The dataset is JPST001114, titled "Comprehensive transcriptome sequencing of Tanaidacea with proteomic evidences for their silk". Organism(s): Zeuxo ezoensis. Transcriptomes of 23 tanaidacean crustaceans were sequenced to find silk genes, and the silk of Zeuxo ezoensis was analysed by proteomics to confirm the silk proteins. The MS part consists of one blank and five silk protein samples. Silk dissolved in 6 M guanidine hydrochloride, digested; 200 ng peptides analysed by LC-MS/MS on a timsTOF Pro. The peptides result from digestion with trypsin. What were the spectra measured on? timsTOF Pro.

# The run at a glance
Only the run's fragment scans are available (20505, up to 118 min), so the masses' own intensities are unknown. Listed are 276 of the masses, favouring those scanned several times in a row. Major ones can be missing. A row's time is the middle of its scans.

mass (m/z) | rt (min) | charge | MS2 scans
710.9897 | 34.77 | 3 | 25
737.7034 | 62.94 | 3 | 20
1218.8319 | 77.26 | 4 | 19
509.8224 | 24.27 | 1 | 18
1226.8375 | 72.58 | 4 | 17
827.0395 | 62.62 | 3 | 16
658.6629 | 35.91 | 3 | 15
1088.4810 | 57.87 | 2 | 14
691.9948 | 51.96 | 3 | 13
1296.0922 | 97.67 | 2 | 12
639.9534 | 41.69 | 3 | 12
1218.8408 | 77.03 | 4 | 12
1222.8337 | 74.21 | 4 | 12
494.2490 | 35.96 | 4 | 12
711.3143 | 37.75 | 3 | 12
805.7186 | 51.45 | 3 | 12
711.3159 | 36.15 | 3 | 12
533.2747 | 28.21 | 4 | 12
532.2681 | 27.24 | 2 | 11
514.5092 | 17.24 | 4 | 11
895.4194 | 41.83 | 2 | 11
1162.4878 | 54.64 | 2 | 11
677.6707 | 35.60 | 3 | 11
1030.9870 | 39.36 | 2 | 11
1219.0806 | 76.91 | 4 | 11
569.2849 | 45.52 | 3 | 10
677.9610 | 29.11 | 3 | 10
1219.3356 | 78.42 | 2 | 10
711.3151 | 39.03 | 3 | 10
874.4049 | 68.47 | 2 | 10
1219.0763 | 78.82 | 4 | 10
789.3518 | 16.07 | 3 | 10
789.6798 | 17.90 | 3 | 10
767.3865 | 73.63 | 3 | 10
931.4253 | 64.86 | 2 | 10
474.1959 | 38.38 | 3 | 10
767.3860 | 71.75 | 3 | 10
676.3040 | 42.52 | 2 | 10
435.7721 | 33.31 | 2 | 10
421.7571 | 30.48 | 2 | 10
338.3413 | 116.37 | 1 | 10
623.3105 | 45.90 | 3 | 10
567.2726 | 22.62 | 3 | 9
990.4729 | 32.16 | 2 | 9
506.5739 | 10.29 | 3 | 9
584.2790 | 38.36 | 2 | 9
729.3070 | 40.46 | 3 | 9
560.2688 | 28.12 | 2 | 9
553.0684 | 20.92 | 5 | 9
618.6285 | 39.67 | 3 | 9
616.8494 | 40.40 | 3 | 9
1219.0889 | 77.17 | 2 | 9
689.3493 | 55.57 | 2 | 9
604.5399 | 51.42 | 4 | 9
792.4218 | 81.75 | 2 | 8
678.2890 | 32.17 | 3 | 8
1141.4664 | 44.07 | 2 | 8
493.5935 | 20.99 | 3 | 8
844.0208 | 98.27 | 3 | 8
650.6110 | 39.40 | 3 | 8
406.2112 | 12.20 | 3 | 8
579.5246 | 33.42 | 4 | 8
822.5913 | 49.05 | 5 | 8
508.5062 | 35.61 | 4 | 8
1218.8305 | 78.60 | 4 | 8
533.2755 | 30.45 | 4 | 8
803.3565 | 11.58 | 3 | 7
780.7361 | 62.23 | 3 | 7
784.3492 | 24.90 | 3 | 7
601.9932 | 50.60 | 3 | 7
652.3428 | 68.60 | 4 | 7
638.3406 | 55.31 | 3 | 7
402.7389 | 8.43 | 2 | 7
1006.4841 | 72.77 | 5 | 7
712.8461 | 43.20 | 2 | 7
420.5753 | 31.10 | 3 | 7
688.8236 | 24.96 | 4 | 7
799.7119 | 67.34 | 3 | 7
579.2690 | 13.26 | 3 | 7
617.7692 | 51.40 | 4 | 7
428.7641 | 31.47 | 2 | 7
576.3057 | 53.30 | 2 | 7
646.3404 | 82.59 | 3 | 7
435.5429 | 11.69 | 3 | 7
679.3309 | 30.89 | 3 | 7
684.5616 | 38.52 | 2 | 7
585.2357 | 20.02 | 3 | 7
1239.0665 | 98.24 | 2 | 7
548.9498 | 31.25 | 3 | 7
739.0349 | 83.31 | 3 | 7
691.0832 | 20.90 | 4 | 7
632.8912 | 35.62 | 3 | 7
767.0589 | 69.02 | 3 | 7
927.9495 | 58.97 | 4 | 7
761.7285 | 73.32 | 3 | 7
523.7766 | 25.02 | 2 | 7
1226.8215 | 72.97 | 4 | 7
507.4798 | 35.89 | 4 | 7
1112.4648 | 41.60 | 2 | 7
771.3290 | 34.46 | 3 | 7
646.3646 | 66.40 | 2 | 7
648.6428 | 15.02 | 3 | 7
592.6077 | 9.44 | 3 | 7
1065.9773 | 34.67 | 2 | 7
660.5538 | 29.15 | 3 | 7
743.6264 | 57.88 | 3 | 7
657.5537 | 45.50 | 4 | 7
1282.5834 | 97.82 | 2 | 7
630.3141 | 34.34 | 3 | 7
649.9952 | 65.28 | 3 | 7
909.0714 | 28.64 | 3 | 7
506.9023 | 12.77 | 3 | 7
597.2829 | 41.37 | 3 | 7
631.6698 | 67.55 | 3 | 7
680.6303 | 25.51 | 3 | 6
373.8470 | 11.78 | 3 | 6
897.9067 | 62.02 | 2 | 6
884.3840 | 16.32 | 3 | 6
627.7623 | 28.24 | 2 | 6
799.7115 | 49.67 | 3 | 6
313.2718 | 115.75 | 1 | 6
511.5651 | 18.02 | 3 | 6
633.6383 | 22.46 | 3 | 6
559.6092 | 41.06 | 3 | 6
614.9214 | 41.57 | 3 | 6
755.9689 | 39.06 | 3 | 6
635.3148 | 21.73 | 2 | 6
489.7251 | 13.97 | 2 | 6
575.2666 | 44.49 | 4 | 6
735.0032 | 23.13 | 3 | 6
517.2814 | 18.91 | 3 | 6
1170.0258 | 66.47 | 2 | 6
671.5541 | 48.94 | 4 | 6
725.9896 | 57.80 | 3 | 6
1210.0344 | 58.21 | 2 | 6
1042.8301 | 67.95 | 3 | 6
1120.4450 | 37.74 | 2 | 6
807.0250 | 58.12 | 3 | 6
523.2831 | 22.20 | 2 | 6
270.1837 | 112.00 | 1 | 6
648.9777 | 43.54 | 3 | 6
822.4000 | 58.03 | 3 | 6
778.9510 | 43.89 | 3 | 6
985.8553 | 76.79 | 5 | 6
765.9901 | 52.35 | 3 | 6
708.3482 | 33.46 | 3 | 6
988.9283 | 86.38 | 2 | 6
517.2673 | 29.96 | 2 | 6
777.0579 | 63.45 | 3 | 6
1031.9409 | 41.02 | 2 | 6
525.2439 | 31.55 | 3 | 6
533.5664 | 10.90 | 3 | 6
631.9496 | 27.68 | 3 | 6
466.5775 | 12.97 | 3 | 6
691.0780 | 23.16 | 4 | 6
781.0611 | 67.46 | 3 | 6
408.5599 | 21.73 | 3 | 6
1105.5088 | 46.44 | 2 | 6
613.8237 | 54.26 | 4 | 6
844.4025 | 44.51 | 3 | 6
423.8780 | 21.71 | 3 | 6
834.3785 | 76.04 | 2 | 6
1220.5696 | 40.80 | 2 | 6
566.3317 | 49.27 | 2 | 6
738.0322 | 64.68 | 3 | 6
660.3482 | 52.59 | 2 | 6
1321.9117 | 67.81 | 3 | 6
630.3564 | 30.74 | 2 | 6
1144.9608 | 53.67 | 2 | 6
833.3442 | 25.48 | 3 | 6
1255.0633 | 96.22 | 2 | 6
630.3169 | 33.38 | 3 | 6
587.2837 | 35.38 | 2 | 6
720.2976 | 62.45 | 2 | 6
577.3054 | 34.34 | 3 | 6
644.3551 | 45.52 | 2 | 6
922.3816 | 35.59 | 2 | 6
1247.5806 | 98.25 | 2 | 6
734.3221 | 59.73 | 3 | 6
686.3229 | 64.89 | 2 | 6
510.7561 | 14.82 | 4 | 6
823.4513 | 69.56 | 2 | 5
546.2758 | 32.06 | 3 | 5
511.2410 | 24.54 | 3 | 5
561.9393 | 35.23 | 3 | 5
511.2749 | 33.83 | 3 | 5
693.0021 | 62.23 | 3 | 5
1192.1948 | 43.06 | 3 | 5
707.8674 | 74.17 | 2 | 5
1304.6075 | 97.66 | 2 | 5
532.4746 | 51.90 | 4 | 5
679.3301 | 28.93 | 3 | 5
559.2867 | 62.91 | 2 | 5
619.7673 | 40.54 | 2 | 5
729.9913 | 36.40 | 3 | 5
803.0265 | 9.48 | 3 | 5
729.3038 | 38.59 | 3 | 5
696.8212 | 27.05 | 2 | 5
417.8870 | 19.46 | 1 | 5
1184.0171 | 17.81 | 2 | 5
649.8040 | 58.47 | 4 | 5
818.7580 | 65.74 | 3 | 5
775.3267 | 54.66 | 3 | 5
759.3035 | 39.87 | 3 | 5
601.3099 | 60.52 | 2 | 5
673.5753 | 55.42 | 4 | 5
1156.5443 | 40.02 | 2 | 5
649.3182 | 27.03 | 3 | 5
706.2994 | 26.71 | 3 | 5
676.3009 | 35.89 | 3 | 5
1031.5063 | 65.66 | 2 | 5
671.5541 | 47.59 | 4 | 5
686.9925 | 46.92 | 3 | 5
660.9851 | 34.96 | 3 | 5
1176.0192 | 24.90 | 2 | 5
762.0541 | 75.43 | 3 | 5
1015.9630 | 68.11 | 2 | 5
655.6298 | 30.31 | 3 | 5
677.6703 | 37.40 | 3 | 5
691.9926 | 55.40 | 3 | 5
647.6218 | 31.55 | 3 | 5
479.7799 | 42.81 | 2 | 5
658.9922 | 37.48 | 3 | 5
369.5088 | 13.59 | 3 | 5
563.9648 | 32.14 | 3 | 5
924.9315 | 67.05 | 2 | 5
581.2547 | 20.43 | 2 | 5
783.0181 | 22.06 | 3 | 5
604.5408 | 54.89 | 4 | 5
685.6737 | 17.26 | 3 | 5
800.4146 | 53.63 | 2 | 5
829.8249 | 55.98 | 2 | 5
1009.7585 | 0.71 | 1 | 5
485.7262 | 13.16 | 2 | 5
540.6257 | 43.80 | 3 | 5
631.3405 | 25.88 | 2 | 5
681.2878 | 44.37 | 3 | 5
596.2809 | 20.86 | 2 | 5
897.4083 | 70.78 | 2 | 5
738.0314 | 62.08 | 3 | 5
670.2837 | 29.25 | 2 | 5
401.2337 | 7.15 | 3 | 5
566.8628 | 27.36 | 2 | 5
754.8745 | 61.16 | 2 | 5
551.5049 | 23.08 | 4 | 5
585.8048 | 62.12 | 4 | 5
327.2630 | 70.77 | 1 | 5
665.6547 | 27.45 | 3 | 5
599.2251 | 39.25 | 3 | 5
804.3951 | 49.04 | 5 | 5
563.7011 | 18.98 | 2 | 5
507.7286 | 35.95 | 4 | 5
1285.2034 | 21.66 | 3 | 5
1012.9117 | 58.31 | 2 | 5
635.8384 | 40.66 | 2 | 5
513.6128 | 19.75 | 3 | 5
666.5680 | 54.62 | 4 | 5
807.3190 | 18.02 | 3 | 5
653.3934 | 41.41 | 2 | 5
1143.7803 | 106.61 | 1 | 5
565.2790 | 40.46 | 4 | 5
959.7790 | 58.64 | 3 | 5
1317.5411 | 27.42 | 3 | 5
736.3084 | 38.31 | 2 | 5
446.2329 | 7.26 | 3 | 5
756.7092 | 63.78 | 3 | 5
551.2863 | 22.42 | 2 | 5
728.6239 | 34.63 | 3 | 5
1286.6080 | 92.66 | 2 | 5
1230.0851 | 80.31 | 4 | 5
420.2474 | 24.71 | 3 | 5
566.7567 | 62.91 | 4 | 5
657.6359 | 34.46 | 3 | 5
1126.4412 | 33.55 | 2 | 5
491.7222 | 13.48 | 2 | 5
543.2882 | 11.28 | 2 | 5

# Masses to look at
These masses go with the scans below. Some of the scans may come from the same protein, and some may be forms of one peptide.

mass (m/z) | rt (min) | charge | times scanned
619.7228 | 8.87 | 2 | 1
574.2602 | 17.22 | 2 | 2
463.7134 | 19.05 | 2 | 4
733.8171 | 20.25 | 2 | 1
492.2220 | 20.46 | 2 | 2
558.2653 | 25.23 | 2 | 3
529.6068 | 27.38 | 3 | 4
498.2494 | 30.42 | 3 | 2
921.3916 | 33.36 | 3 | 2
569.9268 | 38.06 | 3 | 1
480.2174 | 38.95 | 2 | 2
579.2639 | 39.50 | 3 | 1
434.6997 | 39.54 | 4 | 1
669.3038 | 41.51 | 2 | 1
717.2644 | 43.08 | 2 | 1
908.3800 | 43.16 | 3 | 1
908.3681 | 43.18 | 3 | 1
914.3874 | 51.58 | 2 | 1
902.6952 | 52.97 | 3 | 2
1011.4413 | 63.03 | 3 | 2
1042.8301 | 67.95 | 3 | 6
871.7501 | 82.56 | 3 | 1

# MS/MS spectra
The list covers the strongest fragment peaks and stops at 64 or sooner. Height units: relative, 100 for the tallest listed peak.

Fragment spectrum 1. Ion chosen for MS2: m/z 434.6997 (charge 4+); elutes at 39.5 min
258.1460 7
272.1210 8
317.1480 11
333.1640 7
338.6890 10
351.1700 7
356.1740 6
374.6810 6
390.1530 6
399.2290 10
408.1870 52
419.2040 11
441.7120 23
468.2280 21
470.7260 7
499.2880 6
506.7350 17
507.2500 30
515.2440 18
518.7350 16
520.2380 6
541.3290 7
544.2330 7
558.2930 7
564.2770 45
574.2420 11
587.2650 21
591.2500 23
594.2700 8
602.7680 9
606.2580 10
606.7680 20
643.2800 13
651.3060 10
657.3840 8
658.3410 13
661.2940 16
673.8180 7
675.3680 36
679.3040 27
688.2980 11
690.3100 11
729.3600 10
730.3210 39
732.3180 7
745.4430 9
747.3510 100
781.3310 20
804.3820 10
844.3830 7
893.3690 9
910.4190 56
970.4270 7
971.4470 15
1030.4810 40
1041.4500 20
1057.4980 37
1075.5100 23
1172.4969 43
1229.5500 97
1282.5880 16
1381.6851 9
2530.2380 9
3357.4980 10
Best match: RGDRFDYFDGVC[Carbamidomethyl]TK (90%)
Source protein: Putative keratin-associated protein (A0A8K1W198, Zeuxo ezoensis)
Marked peaks: int DGV = 272.1210, y3 = 408.1870, int DRF = 419.2040, b4-NH3 = 468.2280, y4 = 507.2500, b8-H2O^2 = 520.2380, y9-NH3^2 = 544.2330, y5 = 564.2770, b10-H2O^2 = 606.2580, b10-NH3^2 = 606.7680, y6-H2O = 661.2940, y6 = 679.3040, b6-NH3 = 730.3210, b6 = 747.3510, y13-H2O^2 = 781.3310, b7-NH3 = 893.3690, b7 = 910.4190, y8-H2O = 971.4470, b8 = 1057.4980, b9 = 1172.4969, b10 = 1229.5500

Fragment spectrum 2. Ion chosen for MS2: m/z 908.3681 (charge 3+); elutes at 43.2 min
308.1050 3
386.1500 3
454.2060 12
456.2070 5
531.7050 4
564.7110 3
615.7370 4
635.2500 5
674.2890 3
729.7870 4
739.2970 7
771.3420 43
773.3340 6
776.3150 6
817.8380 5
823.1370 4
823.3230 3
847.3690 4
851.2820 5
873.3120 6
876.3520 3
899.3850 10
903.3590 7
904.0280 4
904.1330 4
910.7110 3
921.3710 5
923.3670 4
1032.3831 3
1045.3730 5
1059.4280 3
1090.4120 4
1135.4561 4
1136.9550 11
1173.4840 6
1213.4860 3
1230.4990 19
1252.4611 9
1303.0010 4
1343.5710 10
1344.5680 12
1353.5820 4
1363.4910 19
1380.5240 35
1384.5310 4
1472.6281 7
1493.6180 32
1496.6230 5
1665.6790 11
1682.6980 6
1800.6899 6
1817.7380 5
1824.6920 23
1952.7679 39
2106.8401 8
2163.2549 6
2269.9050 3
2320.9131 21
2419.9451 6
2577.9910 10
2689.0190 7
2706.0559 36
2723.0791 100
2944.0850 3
Best match: C[Carbamidomethyl]NKPAGDEC[Carbamidomethyl]GYQLGNC[Carbamidomethyl]QPGYFC[Carbamidomethyl]K (99%)
Source protein: Putative keratin-associated protein (A0A8K1W198, Zeuxo ezoensis)
Marked peaks: int FC[Carbamidomethyl] = 308.1050, b3-NH3 = 386.1500, y3 = 454.2060, y5 = 674.2890, y6 = 771.3420, b9 = 1032.3831, y8 = 1059.4280, b20^2 = 1135.4561, y9 = 1173.4840, y10-NH3 = 1213.4860, y10 = 1230.4990, b11 = 1252.4611, y11 = 1343.5710, y11 13C = 1344.5680, b12-NH3 = 1363.4910, b12 = 1380.5240, b13 = 1493.6180, b16 = 1824.6920, b17 = 1952.7679, b19 = 2106.8401, b20 = 2269.9050, y20 = 2320.9131

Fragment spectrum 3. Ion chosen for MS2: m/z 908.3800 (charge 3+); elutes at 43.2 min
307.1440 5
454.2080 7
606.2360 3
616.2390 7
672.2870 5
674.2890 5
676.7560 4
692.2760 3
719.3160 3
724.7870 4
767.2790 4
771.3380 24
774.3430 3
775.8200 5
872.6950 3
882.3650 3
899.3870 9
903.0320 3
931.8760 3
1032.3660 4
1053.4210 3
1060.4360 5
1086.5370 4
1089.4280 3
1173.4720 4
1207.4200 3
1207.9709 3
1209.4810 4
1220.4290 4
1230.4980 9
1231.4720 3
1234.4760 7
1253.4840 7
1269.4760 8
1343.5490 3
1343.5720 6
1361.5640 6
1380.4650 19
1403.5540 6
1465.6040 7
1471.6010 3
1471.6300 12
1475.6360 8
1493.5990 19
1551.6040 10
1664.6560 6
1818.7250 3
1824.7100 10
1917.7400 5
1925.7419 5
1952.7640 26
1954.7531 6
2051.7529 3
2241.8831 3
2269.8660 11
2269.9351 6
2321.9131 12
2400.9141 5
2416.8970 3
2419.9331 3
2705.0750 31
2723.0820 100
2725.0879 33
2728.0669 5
The same precursor as scan 2 and at about the same time. Recurring here: scan 2's b17, b20, y3, y5, y6, y9, y10 and y11.
Best match: C[Carbamidomethyl]NKPAGDEC[Carbamidomethyl]GYQLGNC[Carbamidomethyl]QPGYFC[Carbamidomethyl]K (99%)
Source protein: Putative keratin-associated protein (A0A8K1W198, Zeuxo ezoensis)
Marked peaks: y2 = 307.1440, y3 = 454.2080, y11^2 = 672.2870, y5 = 674.2890, y6 = 771.3380, b14^2 = 775.8200, y7-NH3 = 882.3650, y7 = 899.3870, b9 = 1032.3660, b10 = 1089.4280, y9 = 1173.4720, y10 = 1230.4980, b11-H2O = 1234.4760, y11 = 1343.5720, a13 = 1465.6040, y12 = 1471.6300, b13 = 1493.5990, b15 = 1664.6560, b16 = 1824.7100, b17 = 1952.7640, a20 = 2241.8831, b20 = 2269.9351, p = 2723.0820

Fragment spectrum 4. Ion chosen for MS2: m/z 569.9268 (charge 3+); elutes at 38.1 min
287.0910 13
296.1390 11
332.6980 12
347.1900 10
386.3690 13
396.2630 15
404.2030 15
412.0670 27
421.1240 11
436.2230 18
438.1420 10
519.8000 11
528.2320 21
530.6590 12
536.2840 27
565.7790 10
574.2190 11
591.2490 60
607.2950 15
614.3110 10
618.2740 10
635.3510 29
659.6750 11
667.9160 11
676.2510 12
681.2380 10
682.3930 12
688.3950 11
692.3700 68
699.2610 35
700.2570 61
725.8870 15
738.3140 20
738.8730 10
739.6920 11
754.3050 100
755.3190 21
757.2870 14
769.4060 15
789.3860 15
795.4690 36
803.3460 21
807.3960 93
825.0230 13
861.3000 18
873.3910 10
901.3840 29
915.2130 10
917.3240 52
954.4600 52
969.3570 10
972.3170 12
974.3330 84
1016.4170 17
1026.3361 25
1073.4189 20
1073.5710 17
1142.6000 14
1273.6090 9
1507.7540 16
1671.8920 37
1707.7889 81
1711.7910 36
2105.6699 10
Best match: GDRFDYFDGVC[Carbamidomethyl]TKK (90%)
Source protein: Putative keratin-associated protein (A0A8K1W198, Zeuxo ezoensis)
Marked peaks: y7^2 = 404.2030, y4 = 536.2840, b5-NH3 = 574.2190, b5 = 591.2490, y5 = 635.3510, y6 = 692.3700, b6 = 754.3050, y7-H2O = 789.3860, y7 = 807.3960, b7 = 901.3840, y8 = 954.4600, b8 = 1016.4170, b9 = 1073.4189

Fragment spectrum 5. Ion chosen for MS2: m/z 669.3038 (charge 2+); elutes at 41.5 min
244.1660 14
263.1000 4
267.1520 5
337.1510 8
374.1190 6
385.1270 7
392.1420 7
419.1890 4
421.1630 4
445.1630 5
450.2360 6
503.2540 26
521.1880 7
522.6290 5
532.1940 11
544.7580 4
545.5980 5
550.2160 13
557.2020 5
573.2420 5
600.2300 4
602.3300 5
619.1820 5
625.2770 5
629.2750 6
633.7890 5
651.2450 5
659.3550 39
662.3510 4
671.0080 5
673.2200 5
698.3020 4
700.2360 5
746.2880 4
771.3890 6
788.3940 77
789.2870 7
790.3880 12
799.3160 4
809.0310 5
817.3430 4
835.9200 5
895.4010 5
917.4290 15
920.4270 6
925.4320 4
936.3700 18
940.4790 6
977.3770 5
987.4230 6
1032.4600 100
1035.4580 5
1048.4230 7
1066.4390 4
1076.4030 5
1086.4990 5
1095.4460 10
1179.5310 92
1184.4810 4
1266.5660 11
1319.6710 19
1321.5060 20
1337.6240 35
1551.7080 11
Best match: ASFN[Deamidated]EEGVC[Carbamidomethyl]VPK (99%)
Source protein: Putative keratin-associated protein (A0A8K1W198, Zeuxo ezoensis)
Marked peaks: y2 = 244.1660, int FN[Deamidated] = 263.1000, int N[Deamidated]EE = 374.1190, int FN[Deamidated]E = 392.1420, int FN[Deamidated]EE = 521.1880, b5-H2O = 532.1940, b5 = 550.2160, y5 = 602.3300, y11-NH3^2 = 625.2770, y11^2 = 633.7890, y6 = 659.3550, y7 = 788.3940, b8-H2O = 817.3430, y8 = 917.4290, b9-H2O = 977.3770, y9 = 1032.4600, y10 = 1179.5310, y11 = 1266.5660

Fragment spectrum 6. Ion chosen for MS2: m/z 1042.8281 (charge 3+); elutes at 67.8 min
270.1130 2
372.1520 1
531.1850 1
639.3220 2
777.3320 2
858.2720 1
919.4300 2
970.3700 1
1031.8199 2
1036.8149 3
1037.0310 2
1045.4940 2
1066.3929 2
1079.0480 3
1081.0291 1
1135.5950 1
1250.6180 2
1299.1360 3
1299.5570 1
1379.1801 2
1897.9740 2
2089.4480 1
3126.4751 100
Best match: DPGTC[Carbamidomethyl]PDNIVC[Carbamidomethyl]PAVIRPPPTNC[Carbamidomethyl]GALGYSK (60%) or something else (40%)
Source protein: Putative keratin-associated protein (A0A8K1W198, Zeuxo ezoensis), if the peptide is right
Marked peaks: b3 = 270.1130, b5 = 531.1850, p-H2O^3 = 1036.8149, y20^2 = 1079.0480, y21^2 = 1135.5950, y18 = 1897.9740, p = 3126.4751

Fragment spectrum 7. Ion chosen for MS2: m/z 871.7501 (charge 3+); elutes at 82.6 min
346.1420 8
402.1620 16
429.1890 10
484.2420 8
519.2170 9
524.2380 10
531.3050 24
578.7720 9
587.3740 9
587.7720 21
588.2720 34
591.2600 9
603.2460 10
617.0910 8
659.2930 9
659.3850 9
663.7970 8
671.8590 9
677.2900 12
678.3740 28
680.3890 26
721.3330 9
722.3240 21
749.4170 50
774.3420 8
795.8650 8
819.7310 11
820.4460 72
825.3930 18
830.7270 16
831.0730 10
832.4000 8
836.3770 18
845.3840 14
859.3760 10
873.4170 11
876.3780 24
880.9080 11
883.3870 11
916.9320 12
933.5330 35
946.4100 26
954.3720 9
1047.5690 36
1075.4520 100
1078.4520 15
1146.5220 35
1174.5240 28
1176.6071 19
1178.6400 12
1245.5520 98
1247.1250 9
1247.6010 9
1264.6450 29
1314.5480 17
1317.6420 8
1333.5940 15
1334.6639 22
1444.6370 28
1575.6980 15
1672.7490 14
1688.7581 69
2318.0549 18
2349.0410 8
Best match: unassigned

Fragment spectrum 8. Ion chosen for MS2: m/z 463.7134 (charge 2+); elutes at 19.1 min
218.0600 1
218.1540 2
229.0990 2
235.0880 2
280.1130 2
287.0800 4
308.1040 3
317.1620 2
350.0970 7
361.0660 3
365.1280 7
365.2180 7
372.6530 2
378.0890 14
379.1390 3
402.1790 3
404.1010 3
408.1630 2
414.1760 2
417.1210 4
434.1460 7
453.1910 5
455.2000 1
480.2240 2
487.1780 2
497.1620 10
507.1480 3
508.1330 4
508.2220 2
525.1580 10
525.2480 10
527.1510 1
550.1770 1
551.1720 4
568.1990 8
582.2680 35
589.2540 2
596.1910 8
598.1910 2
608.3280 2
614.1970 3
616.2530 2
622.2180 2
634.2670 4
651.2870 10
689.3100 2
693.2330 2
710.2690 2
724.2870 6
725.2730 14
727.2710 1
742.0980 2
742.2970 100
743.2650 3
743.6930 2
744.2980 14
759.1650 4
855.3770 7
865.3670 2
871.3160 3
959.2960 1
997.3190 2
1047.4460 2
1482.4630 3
Best match: AIC[Carbamidomethyl]GC[Carbamidomethyl]FAK (99%)
Source protein: Putative keratin-associated protein (A0A8K1W198, Zeuxo ezoensis)
Marked peaks: int C[Carbamidomethyl]G = 218.0600, int C[Carbamidomethyl]F = 308.1040, a3 = 317.1620, int GC[Carbamidomethyl]F = 365.1280, y3 = 365.2180, int C[Carbamidomethyl]GC[Carbamidomethyl] = 378.0890, int C[Carbamidomethyl]FA = 379.1390, b4 = 402.1790, p-NH3^2 = 455.2000, y4-NH3 = 508.2220, int C[Carbamidomethyl]GC[Carbamidomethyl]F = 525.1580, y4 = 525.2480, y5 = 582.2680, y6-NH3 = 725.2730, y6 = 742.2970, y7 = 855.3770

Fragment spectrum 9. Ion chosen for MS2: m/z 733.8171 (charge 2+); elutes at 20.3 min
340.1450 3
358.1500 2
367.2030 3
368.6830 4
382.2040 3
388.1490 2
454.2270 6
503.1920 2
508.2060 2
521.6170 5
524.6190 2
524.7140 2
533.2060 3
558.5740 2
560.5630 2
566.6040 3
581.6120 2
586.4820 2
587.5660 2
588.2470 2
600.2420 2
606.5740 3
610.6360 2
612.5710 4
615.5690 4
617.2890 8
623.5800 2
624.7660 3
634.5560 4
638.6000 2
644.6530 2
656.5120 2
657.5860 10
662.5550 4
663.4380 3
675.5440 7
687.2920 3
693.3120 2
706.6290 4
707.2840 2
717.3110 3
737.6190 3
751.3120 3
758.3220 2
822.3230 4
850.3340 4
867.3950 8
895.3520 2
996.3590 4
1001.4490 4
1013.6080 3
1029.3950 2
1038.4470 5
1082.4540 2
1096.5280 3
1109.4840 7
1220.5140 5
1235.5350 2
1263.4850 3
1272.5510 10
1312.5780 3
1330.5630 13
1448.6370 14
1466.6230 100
Best match: HGYAGNSYYSYGK (75%) or something else (25%)
Marked peaks: b3-H2O = 340.1450, b3 = 358.1500, y3 = 367.2030, y4 = 454.2270, b6 = 600.2420, y5 = 617.2890, b7 = 687.2920, b8 = 850.3340, y7 = 867.3950, y9 = 1038.4470, b10-H2O = 1082.4540, y10 = 1109.4840, b11 = 1263.4850, y11 = 1272.5510, p = 1466.6230

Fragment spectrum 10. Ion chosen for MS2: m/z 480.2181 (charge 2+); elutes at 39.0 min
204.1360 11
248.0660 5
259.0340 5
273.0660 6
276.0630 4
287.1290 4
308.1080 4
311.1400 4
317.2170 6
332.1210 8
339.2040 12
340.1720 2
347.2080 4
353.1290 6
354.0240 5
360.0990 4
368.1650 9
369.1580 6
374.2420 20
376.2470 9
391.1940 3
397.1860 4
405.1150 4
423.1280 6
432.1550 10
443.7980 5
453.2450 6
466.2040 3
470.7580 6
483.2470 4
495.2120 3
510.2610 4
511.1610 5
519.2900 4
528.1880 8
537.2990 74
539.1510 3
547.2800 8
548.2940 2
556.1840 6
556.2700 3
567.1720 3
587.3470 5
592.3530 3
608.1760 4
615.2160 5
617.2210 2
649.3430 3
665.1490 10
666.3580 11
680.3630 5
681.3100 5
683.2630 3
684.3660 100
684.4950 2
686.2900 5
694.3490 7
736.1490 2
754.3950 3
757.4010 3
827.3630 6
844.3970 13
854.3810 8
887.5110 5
Best match: DC[Carbamidomethyl]FYGIGK (99%)
Source protein: Putative keratin-associated protein (A0A8K1W198, Zeuxo ezoensis)
Marked peaks: y2 = 204.1360, a2 = 248.0660, b2 = 276.0630, y3 = 317.2170, y4 = 374.2420, int YGIG = 391.1940, b3-H2O = 405.1150, b3 = 423.1280, int C[Carbamidomethyl]FYG = 528.1880, y5 = 537.2990, y6 = 684.3660, y7-NH3 = 827.3630, y7 = 844.3970

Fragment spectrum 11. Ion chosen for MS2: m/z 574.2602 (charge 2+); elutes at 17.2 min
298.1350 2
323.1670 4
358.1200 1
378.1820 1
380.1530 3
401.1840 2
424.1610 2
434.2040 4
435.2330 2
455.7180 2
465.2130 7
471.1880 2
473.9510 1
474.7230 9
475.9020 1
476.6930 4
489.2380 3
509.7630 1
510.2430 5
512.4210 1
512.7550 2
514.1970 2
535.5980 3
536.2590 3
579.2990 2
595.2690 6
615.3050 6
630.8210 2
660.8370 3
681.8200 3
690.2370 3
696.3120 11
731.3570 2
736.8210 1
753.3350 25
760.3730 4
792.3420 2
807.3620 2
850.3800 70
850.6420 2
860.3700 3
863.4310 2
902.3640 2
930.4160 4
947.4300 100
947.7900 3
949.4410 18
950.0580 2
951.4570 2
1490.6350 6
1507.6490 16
Best match: EAPPGTC[Carbamidomethyl]PYR (99%)
Source protein: Putative keratin-associated protein (A0A8K1W198, Zeuxo ezoensis)
Marked peaks: b3 = 298.1350, int APPG = 323.1670, b5-H2O = 434.2040, y3 = 435.2330, y8-H2O^2 = 465.2130, y4 = 595.2690, y5 = 696.3120, y6 = 753.3350, b8-H2O = 792.3420, y7 = 850.3800, y8-NH3 = 930.4160, y8 = 947.4300

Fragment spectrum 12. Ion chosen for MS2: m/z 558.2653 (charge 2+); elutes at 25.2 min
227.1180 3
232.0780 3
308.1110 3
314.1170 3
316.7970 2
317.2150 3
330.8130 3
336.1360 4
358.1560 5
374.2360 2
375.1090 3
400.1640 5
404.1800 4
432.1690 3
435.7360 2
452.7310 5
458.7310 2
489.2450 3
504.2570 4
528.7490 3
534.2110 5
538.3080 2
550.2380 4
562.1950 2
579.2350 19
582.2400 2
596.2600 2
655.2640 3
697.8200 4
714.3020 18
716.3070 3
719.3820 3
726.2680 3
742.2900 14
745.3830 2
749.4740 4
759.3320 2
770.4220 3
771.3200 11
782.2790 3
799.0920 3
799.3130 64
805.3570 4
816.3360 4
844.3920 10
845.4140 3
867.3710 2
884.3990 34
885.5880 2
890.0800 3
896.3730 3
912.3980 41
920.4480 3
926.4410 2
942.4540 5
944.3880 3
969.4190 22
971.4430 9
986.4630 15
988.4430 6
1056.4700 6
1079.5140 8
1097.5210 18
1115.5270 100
Compared with scan 10, the neutral mass is about 156.09 Da heavier. The peaks in common include that scan's y3, y4 and y7. Shifted by that mass: scan 10's b2 to 432.1690 (b3 here), b3 to 579.2350 (b4 here).
Best match: RDC[Carbamidomethyl]FYGIGK (99%)
Source protein: Putative keratin-associated protein (A0A8K1W198, Zeuxo ezoensis)
Marked peaks: y3 = 317.2150, y4 = 374.2360, b6^2 = 400.1640, b3 = 432.1690, b4-NH3 = 562.1950, b4 = 579.2350, a5 = 714.3020, b5 = 742.2900, a6 = 771.3200, b6-NH3 = 782.2790, b6 = 799.3130, y7 = 844.3920, a7 = 884.3990, b7 = 912.3980, b8 = 969.4190, p = 1115.5270

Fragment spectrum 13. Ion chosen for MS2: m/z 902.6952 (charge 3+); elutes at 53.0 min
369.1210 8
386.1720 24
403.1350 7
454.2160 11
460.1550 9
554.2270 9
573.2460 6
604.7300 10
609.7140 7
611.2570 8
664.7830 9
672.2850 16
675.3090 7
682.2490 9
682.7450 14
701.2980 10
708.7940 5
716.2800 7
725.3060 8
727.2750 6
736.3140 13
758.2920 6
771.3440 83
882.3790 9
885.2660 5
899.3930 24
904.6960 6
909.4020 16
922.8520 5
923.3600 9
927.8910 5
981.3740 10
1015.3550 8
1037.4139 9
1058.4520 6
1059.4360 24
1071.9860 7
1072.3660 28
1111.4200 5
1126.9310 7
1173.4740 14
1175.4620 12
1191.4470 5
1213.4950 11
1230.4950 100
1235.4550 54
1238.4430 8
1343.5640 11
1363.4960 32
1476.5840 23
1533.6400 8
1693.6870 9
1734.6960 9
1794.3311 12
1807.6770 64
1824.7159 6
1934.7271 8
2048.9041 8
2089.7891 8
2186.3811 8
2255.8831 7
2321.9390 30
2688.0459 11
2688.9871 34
Relative to scan 2, the neutral mass is about 17.02 Da lighter. Recurring here: that scan's y3, y6, y8, y9, y10 and y11. Shifted by that mass: that scan's b9 to 1015.3550, b11 to 1235.4550, b12 to 1363.4960, b13 to 1476.5840, b16 to 1807.6770.
Best match: C[Carbamidomethyl]N[Ammonia-loss]KPAGDEC[Carbamidomethyl]GYQLGNC[Carbamidomethyl]QPGYFC[Carbamidomethyl]K (75%) or something else (25%)
Source protein: Putative keratin-associated protein (A0A8K1W198, Zeuxo ezoensis), if the peptide is right
Marked peaks: b3-NH3 = 369.1210, y6^2 = 386.1720, int NC[Carbamidomethyl]Q = 403.1350, y3 = 454.2160, int GNC[Carbamidomethyl]Q = 460.1550, b5 = 554.2270, b11-NH3^2 = 609.7140, b6 = 611.2570, y11^2 = 672.2850, b12^2 = 682.2490, b12^2 13C = 682.7450, y12^2 = 736.3140, b14-H2O^2 = 758.2920, y6 = 771.3440, y7-NH3 = 882.3790, y7 = 899.3930, b9 = 1015.3550, y8 = 1059.4360, b10 = 1072.3660, b20^2 = 1126.9310, y9 = 1173.4740, b21-H2O^2 = 1191.4470, y10-NH3 = 1213.4950, y10 = 1230.4950, b11 = 1235.4550, y11 = 1343.5640, b12 = 1363.4960, b13 = 1476.5840, b14 = 1533.6400, b16 = 1807.6770, b19 = 2089.7891

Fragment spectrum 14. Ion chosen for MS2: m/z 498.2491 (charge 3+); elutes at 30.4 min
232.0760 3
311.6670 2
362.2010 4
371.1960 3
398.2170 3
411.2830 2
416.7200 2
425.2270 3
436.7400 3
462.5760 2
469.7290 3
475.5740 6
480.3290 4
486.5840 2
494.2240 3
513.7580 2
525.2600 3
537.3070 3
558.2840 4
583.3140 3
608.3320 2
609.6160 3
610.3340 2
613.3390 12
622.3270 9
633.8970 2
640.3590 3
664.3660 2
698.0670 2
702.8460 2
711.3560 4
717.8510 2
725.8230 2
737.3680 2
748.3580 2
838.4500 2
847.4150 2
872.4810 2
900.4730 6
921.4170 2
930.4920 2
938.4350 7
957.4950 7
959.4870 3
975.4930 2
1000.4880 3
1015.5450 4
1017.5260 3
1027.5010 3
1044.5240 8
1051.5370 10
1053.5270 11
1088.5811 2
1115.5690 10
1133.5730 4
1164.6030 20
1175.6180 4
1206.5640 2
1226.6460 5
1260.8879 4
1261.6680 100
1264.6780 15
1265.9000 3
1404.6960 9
Best match: AC[Carbamidomethyl]PLLRC[Carbamidomethyl]PYGSAK (99%)
Source protein: Putative keratin-associated protein (A0A8K1W198, Zeuxo ezoensis)
Marked peaks: b2 = 232.0760, y6^2 = 311.6670, y4 = 362.2010, y8^2 = 469.7290, int PLLR = 480.3290, y5 = 525.2600, y6 = 622.3270, int PLLRC[Carbamidomethyl] = 640.3590, y12-NH3^2 = 702.8460, y12^2 = 711.3560, y8-NH3 = 921.4170, y8 = 938.4350, y9 = 1051.5370, y10 = 1164.6030, y11 = 1261.6680, y12-NH3 = 1404.6960

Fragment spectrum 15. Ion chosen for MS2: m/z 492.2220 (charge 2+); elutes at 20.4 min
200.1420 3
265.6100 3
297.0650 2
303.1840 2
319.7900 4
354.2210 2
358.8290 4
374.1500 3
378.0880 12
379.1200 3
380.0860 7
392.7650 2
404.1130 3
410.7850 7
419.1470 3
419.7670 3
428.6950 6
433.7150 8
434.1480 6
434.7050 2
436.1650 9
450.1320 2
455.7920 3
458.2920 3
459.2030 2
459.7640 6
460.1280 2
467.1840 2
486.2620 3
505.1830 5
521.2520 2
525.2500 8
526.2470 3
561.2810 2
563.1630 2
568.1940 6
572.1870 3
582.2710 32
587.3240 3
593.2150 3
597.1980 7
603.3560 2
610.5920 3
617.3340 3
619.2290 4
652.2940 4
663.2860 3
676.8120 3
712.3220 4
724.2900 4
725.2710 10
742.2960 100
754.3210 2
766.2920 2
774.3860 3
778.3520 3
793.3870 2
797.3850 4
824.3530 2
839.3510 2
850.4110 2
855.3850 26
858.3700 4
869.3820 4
Relative to scan 8, the neutral mass is about 57.02 Da heavier. The peaks in common include that scan's y4, y5, y6 and y7. Moved by the same mass: scan 8's b4 to 459.2030.
Best match: [Carbamidomethyl]-AIC[Carbamidomethyl]GC[Carbamidomethyl]FAK (85%) or something else (15%)
Source protein: Putative keratin-associated protein (A0A8K1W198, Zeuxo ezoensis)
Marked peaks: int C[Carbamidomethyl]GC[Carbamidomethyl] = 378.0880, int GC[Carbamidomethyl]FA = 436.1650, b4 = 459.2030, y4 = 525.2500, y5 = 582.2710, b5 = 619.2290, y6-NH3 = 725.2710, y6 = 742.2960, b6 = 766.2920, y7 = 855.3850

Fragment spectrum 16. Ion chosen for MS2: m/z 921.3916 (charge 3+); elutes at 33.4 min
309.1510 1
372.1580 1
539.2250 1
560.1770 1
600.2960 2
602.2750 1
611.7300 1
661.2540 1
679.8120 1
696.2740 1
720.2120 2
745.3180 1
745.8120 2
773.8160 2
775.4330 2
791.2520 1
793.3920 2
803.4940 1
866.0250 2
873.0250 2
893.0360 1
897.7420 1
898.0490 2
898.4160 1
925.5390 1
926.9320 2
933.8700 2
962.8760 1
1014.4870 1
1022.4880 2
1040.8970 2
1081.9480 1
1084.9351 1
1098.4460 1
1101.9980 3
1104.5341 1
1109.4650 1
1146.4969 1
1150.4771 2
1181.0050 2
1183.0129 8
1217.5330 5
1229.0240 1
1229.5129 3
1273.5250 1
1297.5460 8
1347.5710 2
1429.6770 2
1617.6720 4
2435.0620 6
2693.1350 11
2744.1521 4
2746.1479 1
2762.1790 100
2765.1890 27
Best match: APC[Carbamidomethyl]AC[Carbamidomethyl]C[Carbamidomethyl]PSC[Carbamidomethyl]RLGVGASC[Carbamidomethyl]GIQHGVC[Carbamidomethyl]K (90%)
Source protein: Putative keratin-associated protein (A0A8K1W198, Zeuxo ezoensis)
Marked peaks: y5 = 600.2960, b6 = 720.2120, b13^2 = 745.3180, b14^2 = 773.8160, b20^2 = 1081.9480, y20^2 = 1101.9980, b21^2 = 1150.4771, y22^2 = 1217.5330, y23^2 = 1297.5460, y14 = 1429.6770, b15 = 1617.6720, p = 2762.1790

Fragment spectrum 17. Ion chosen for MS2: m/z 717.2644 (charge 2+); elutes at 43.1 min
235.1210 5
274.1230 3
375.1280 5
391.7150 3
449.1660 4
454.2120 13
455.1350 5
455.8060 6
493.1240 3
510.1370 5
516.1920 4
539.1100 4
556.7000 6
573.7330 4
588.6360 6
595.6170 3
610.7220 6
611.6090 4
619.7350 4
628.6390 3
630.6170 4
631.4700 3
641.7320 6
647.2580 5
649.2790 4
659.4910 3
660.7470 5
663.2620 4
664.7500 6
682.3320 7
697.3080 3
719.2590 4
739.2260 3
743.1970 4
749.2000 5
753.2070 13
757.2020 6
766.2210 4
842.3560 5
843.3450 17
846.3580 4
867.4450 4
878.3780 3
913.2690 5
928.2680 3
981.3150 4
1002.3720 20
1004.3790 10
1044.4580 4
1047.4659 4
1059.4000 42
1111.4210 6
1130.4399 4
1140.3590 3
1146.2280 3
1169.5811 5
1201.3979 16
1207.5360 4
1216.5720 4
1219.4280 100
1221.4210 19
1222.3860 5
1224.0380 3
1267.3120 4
Best match: DVC[Carbamidomethyl]GC[Carbamidomethyl]C[Carbamidomethyl]DLC[Carbamidomethyl]FK (99%)
Source protein: Putative keratin-associated protein (A0A8K1W198, Zeuxo ezoensis)
Marked peaks: int LC[Carbamidomethyl] = 274.1230, b3 = 375.1280, y3 = 454.2120, y5 = 682.3320, y6 = 842.3560, y7 = 1002.3720, y8 = 1059.4000, b9 = 1140.3590, y9 = 1219.4280

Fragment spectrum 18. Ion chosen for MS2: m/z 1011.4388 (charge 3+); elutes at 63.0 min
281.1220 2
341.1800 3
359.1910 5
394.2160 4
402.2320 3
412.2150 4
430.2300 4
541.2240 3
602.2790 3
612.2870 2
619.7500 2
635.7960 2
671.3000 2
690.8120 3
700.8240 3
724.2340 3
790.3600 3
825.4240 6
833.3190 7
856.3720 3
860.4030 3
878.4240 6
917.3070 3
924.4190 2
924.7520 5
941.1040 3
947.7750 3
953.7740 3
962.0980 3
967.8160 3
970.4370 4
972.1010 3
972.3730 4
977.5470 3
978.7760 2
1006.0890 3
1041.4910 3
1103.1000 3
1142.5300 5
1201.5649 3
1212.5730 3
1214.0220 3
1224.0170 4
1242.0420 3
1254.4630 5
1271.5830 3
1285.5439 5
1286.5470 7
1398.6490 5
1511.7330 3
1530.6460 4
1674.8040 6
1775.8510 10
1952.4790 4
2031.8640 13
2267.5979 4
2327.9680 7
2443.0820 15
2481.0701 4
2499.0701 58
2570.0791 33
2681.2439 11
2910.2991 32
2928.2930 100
Best match: no confident match

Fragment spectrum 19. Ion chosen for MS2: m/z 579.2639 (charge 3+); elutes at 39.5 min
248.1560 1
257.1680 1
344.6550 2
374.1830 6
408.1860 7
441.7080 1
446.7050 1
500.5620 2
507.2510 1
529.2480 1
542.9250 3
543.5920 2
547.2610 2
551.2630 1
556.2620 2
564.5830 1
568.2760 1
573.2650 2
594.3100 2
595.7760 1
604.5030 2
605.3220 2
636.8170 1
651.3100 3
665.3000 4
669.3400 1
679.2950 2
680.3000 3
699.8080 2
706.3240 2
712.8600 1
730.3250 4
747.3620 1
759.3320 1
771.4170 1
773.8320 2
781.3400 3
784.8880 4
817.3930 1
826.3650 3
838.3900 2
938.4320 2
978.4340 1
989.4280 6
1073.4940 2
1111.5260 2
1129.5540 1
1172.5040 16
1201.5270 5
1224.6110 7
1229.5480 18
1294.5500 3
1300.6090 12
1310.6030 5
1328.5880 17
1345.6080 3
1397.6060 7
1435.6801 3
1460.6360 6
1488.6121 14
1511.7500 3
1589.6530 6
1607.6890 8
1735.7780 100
The same neutral mass as scan 1, at another charge and at about the same time. The peaks in common include scan 1's b6, b9, b10, y3, y4 and y6.
Best match: RGDRFDYFDGVC[Carbamidomethyl]TK (99%)
Source protein: Putative keratin-associated protein (A0A8K1W198, Zeuxo ezoensis)
Marked peaks: y2 = 248.1560, b6^2 = 374.1830, y3 = 408.1860, b7-H2O^2 = 446.7050, y4 = 507.2510, b8^2 = 529.2480, y5-NH3 = 547.2610, p-H2O^3 = 573.2650, y6 = 679.2950, b6-NH3 = 730.3250, b6 = 747.3620, y13-H2O^2 = 781.3400, y7 = 826.3650, y8 = 989.4280, b9 = 1172.5040, a10 = 1201.5270, b10 = 1229.5480, b11-H2O = 1310.6030, b11 = 1328.5880, b12 = 1488.6121, b13 = 1589.6530

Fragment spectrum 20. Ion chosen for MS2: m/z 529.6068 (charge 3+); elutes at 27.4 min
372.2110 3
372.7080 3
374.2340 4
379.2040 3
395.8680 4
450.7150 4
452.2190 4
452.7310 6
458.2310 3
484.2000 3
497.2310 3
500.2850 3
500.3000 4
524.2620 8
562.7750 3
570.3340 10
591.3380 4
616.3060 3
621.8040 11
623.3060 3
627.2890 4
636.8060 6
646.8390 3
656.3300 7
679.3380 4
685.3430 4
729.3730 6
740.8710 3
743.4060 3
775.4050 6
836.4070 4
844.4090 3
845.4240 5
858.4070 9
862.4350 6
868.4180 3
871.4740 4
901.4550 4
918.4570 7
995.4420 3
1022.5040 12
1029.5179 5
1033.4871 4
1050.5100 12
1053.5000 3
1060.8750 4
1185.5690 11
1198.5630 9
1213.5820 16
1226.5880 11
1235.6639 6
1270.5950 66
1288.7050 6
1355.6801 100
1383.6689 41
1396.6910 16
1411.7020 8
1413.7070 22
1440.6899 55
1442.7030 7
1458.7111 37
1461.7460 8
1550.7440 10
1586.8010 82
Relative to scan 12, this peptide measures about 471.28 Da heavier. Shared peaks include scan 12's y4 and y7. Moved by the same mass: scan 12's b4 to 1050.5100 (b8 here), b5 to 1213.5820 (b9 here), b6 to 1270.5950 (b10 here), b7 to 1383.6689 (b11 here), b8 to 1440.6899 (b12 here).
Best match: TLTRRDC[Carbamidomethyl]FYGIGK (90%)
Source protein: Putative keratin-associated protein (A0A8K1W198, Zeuxo ezoensis)
Marked peaks: b6^2 = 372.2110, y4 = 374.2340, b7^2 = 452.2190, y11^3 = 458.2310, b10-NH3^2 = 627.2890, b6 = 743.4060, y7 = 844.4090, b8-NH3 = 1033.4871, b8 = 1050.5100, a9 = 1185.5690, b9 = 1213.5820, b10 = 1270.5950, a11 = 1355.6801, b11 = 1383.6689, b12 = 1440.6899, p = 1586.8010

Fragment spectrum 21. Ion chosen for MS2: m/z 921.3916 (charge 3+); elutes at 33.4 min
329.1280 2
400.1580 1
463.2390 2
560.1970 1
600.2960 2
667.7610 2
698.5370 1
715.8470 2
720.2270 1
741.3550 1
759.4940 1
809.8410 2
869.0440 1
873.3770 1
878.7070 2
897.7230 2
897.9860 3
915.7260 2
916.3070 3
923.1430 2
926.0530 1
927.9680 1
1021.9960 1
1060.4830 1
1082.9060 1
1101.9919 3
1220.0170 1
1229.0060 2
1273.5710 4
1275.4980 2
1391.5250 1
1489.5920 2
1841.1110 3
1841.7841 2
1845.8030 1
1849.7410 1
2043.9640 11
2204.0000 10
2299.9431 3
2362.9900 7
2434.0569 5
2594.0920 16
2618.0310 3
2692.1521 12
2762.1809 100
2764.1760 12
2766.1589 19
Same precursor as scan 16 and at about the same time. The peaks in common include that scan's b6, y5 and y20^2.
Best match: APC[Carbamidomethyl]AC[Carbamidomethyl]C[Carbamidomethyl]PSC[Carbamidomethyl]RLGVGASC[Carbamidomethyl]GIQHGVC[Carbamidomethyl]K (90%)
Source protein: Putative keratin-associated protein (A0A8K1W198, Zeuxo ezoensis)
Marked peaks: b3 = 329.1280, b4 = 400.1580, y4 = 463.2390, b5 = 560.1970, y5 = 600.2960, b6 = 720.2270, y24^3 = 897.7230, p-NH3^3 = 915.7260, y19^2 = 1021.9960, y20^2 = 1101.9919, b23-NH3^2 = 1220.0170, y12 = 1273.5710, b13 = 1489.5920, b21 = 2299.9431, y21 = 2362.9900, y22 = 2434.0569, y23 = 2594.0920, p = 2762.1809

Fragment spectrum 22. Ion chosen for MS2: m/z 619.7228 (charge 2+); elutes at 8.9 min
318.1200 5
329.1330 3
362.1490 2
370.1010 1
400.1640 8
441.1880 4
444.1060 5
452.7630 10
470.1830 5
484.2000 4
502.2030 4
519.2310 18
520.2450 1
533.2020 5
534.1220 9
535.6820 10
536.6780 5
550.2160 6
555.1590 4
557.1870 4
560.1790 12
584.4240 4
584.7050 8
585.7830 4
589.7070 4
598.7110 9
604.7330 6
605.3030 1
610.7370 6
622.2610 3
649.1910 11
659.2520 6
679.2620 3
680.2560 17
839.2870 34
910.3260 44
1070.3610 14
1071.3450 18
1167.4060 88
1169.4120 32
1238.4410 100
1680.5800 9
Relative to scan 21, the neutral mass is about 1523.72 Da lighter. Recurring here: scan 21's b4. Shifted by that mass: that scan's y21 to 839.2870 (y6 here), y22 to 910.3260 (y7 here), y23 to 1070.3610 (y8 here).
Best match: APC[Carbamidomethyl]AC[Carbamidomethyl]C[Carbamidomethyl]PSC[Carbamidomethyl]R (99%)
Source protein: Putative keratin-associated protein (A0A8K1W198, Zeuxo ezoensis)
Marked peaks: y2-NH3 = 318.1200, b4 = 400.1640, y4-NH3 = 502.2030, y4 = 519.2310, y8^2 = 535.6820, y5 = 679.2620, y6 = 839.2870, y7 = 910.3260, y8 = 1070.3610, y9 = 1167.4060, p = 1238.4410

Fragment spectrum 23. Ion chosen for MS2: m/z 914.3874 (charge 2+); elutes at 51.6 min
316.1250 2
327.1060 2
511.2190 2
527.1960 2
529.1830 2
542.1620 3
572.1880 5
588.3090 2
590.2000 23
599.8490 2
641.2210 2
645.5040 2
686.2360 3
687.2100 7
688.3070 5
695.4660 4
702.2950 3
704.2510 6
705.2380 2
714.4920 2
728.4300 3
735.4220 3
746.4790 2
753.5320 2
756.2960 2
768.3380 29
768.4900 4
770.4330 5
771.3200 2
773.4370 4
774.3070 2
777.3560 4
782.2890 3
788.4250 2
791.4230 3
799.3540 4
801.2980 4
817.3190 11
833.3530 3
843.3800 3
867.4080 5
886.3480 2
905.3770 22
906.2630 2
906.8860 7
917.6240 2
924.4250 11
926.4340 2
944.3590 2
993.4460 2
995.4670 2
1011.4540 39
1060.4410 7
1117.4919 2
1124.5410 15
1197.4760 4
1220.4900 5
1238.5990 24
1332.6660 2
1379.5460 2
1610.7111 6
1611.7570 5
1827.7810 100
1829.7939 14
Best match: C[Carbamidomethyl]GGPW[Dioxidation]NISGVC[Carbamidomethyl]ASQFR (90%)
Source protein: Putative keratin-associated protein (A0A8K1W198, Zeuxo ezoensis)
Marked peaks: int PW[Dioxidation] = 316.1250, b5-H2O = 572.1880, b5 = 590.2000, b6-H2O = 686.2360, b6-NH3 = 687.2100, b6 = 704.2510, y6 = 768.3380, y13^2 = 777.3560, b7 = 817.3190, y7 = 867.4080, b8-H2O = 886.3480, p-H2O^2 = 905.3770, y8 = 924.4250, b9-NH3 = 944.3590, y9-H2O = 993.4460, y9 = 1011.4540, b10 = 1060.4410, y10 = 1124.5410, b11 = 1220.4900, y11 = 1238.5990, y14 = 1610.7111, p = 1827.7810

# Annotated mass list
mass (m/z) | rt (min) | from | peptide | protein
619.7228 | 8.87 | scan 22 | APC[Carbamidomethyl]AC[Carbamidomethyl]C[Carbamidomethyl]PSC[Carbamidomethyl]R | Putative keratin-associated protein (A0A8K1W198)
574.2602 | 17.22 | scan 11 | EAPPGTC[Carbamidomethyl]PYR | Putative keratin-associated protein (A0A8K1W198)
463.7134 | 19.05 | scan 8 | AIC[Carbamidomethyl]GC[Carbamidomethyl]FAK | Putative keratin-associated protein (A0A8K1W198)
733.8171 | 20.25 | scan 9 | HGYAGNSYYSYGK (uncertain) | -
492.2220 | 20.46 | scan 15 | [Carbamidomethyl]-AIC[Carbamidomethyl]GC[Carbamidomethyl]FAK | Putative keratin-associated protein (A0A8K1W198)
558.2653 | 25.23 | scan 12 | RDC[Carbamidomethyl]FYGIGK | Putative keratin-associated protein (A0A8K1W198)
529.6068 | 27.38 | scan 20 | TLTRRDC[Carbamidomethyl]FYGIGK | Putative keratin-associated protein (A0A8K1W198)
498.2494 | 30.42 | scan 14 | AC[Carbamidomethyl]PLLRC[Carbamidomethyl]PYGSAK | Putative keratin-associated protein (A0A8K1W198)
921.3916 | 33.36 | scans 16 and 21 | APC[Carbamidomethyl]AC[Carbamidomethyl]C[Carbamidomethyl]PSC[Carbamidomethyl]RLGVGASC[Carbamidomethyl]GIQHGVC[Carbamidomethyl]K | Putative keratin-associated protein (A0A8K1W198)
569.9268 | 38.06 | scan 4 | GDRFDYFDGVC[Carbamidomethyl]TKK | Putative keratin-associated protein (A0A8K1W198)
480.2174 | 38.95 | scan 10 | DC[Carbamidomethyl]FYGIGK | Putative keratin-associated protein (A0A8K1W198)
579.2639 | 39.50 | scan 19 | RGDRFDYFDGVC[Carbamidomethyl]TK | Putative keratin-associated protein (A0A8K1W198)
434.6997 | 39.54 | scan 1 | RGDRFDYFDGVC[Carbamidomethyl]TK | Putative keratin-associated protein (A0A8K1W198)
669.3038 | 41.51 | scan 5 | ASFN[Deamidated]EEGVC[Carbamidomethyl]VPK | Putative keratin-associated protein (A0A8K1W198)
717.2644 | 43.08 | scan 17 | DVC[Carbamidomethyl]GC[Carbamidomethyl]C[Carbamidomethyl]DLC[Carbamidomethyl]FK | Putative keratin-associated protein (A0A8K1W198)
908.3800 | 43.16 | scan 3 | C[Carbamidomethyl]NKPAGDEC[Carbamidomethyl]GYQLGNC[Carbamidomethyl]QPGYFC[Carbamidomethyl]K | Putative keratin-associated protein (A0A8K1W198)
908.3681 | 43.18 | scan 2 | C[Carbamidomethyl]NKPAGDEC[Carbamidomethyl]GYQLGNC[Carbamidomethyl]QPGYFC[Carbamidomethyl]K | Putative keratin-associated protein (A0A8K1W198)
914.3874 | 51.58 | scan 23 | C[Carbamidomethyl]GGPW[Dioxidation]NISGVC[Carbamidomethyl]ASQFR | Putative keratin-associated protein (A0A8K1W198)
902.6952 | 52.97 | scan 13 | C[Carbamidomethyl]N[Ammonia-loss]KPAGDEC[Carbamidomethyl]GYQLGNC[Carbamidomethyl]QPGYFC[Carbamidomethyl]K (uncertain) | Putative keratin-associated protein (A0A8K1W198), if the peptide is right
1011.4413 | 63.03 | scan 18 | unknown | -
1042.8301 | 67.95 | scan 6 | DPGTC[Carbamidomethyl]PDNIVC[Carbamidomethyl]PAVIRPPPTNC[Carbamidomethyl]GALGYSK (uncertain) | Putative keratin-associated protein (A0A8K1W198), if the peptide is right
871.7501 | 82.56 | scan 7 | unknown | -

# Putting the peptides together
- Scans 1, 2, 3, 4, 5, 8, 10, 11, 12, 14, 15, 16, 17, 19, 20, 21, 22 and 23: 14 peptides of Putative keratin-associated protein (A0A8K1W198, Zeuxo ezoensis). These scans cover residues 36-59, 65-80, 84-95, 125-155, 162-186 and 193-230 of its 633 residues. Scans 6 and 13 may belong here too.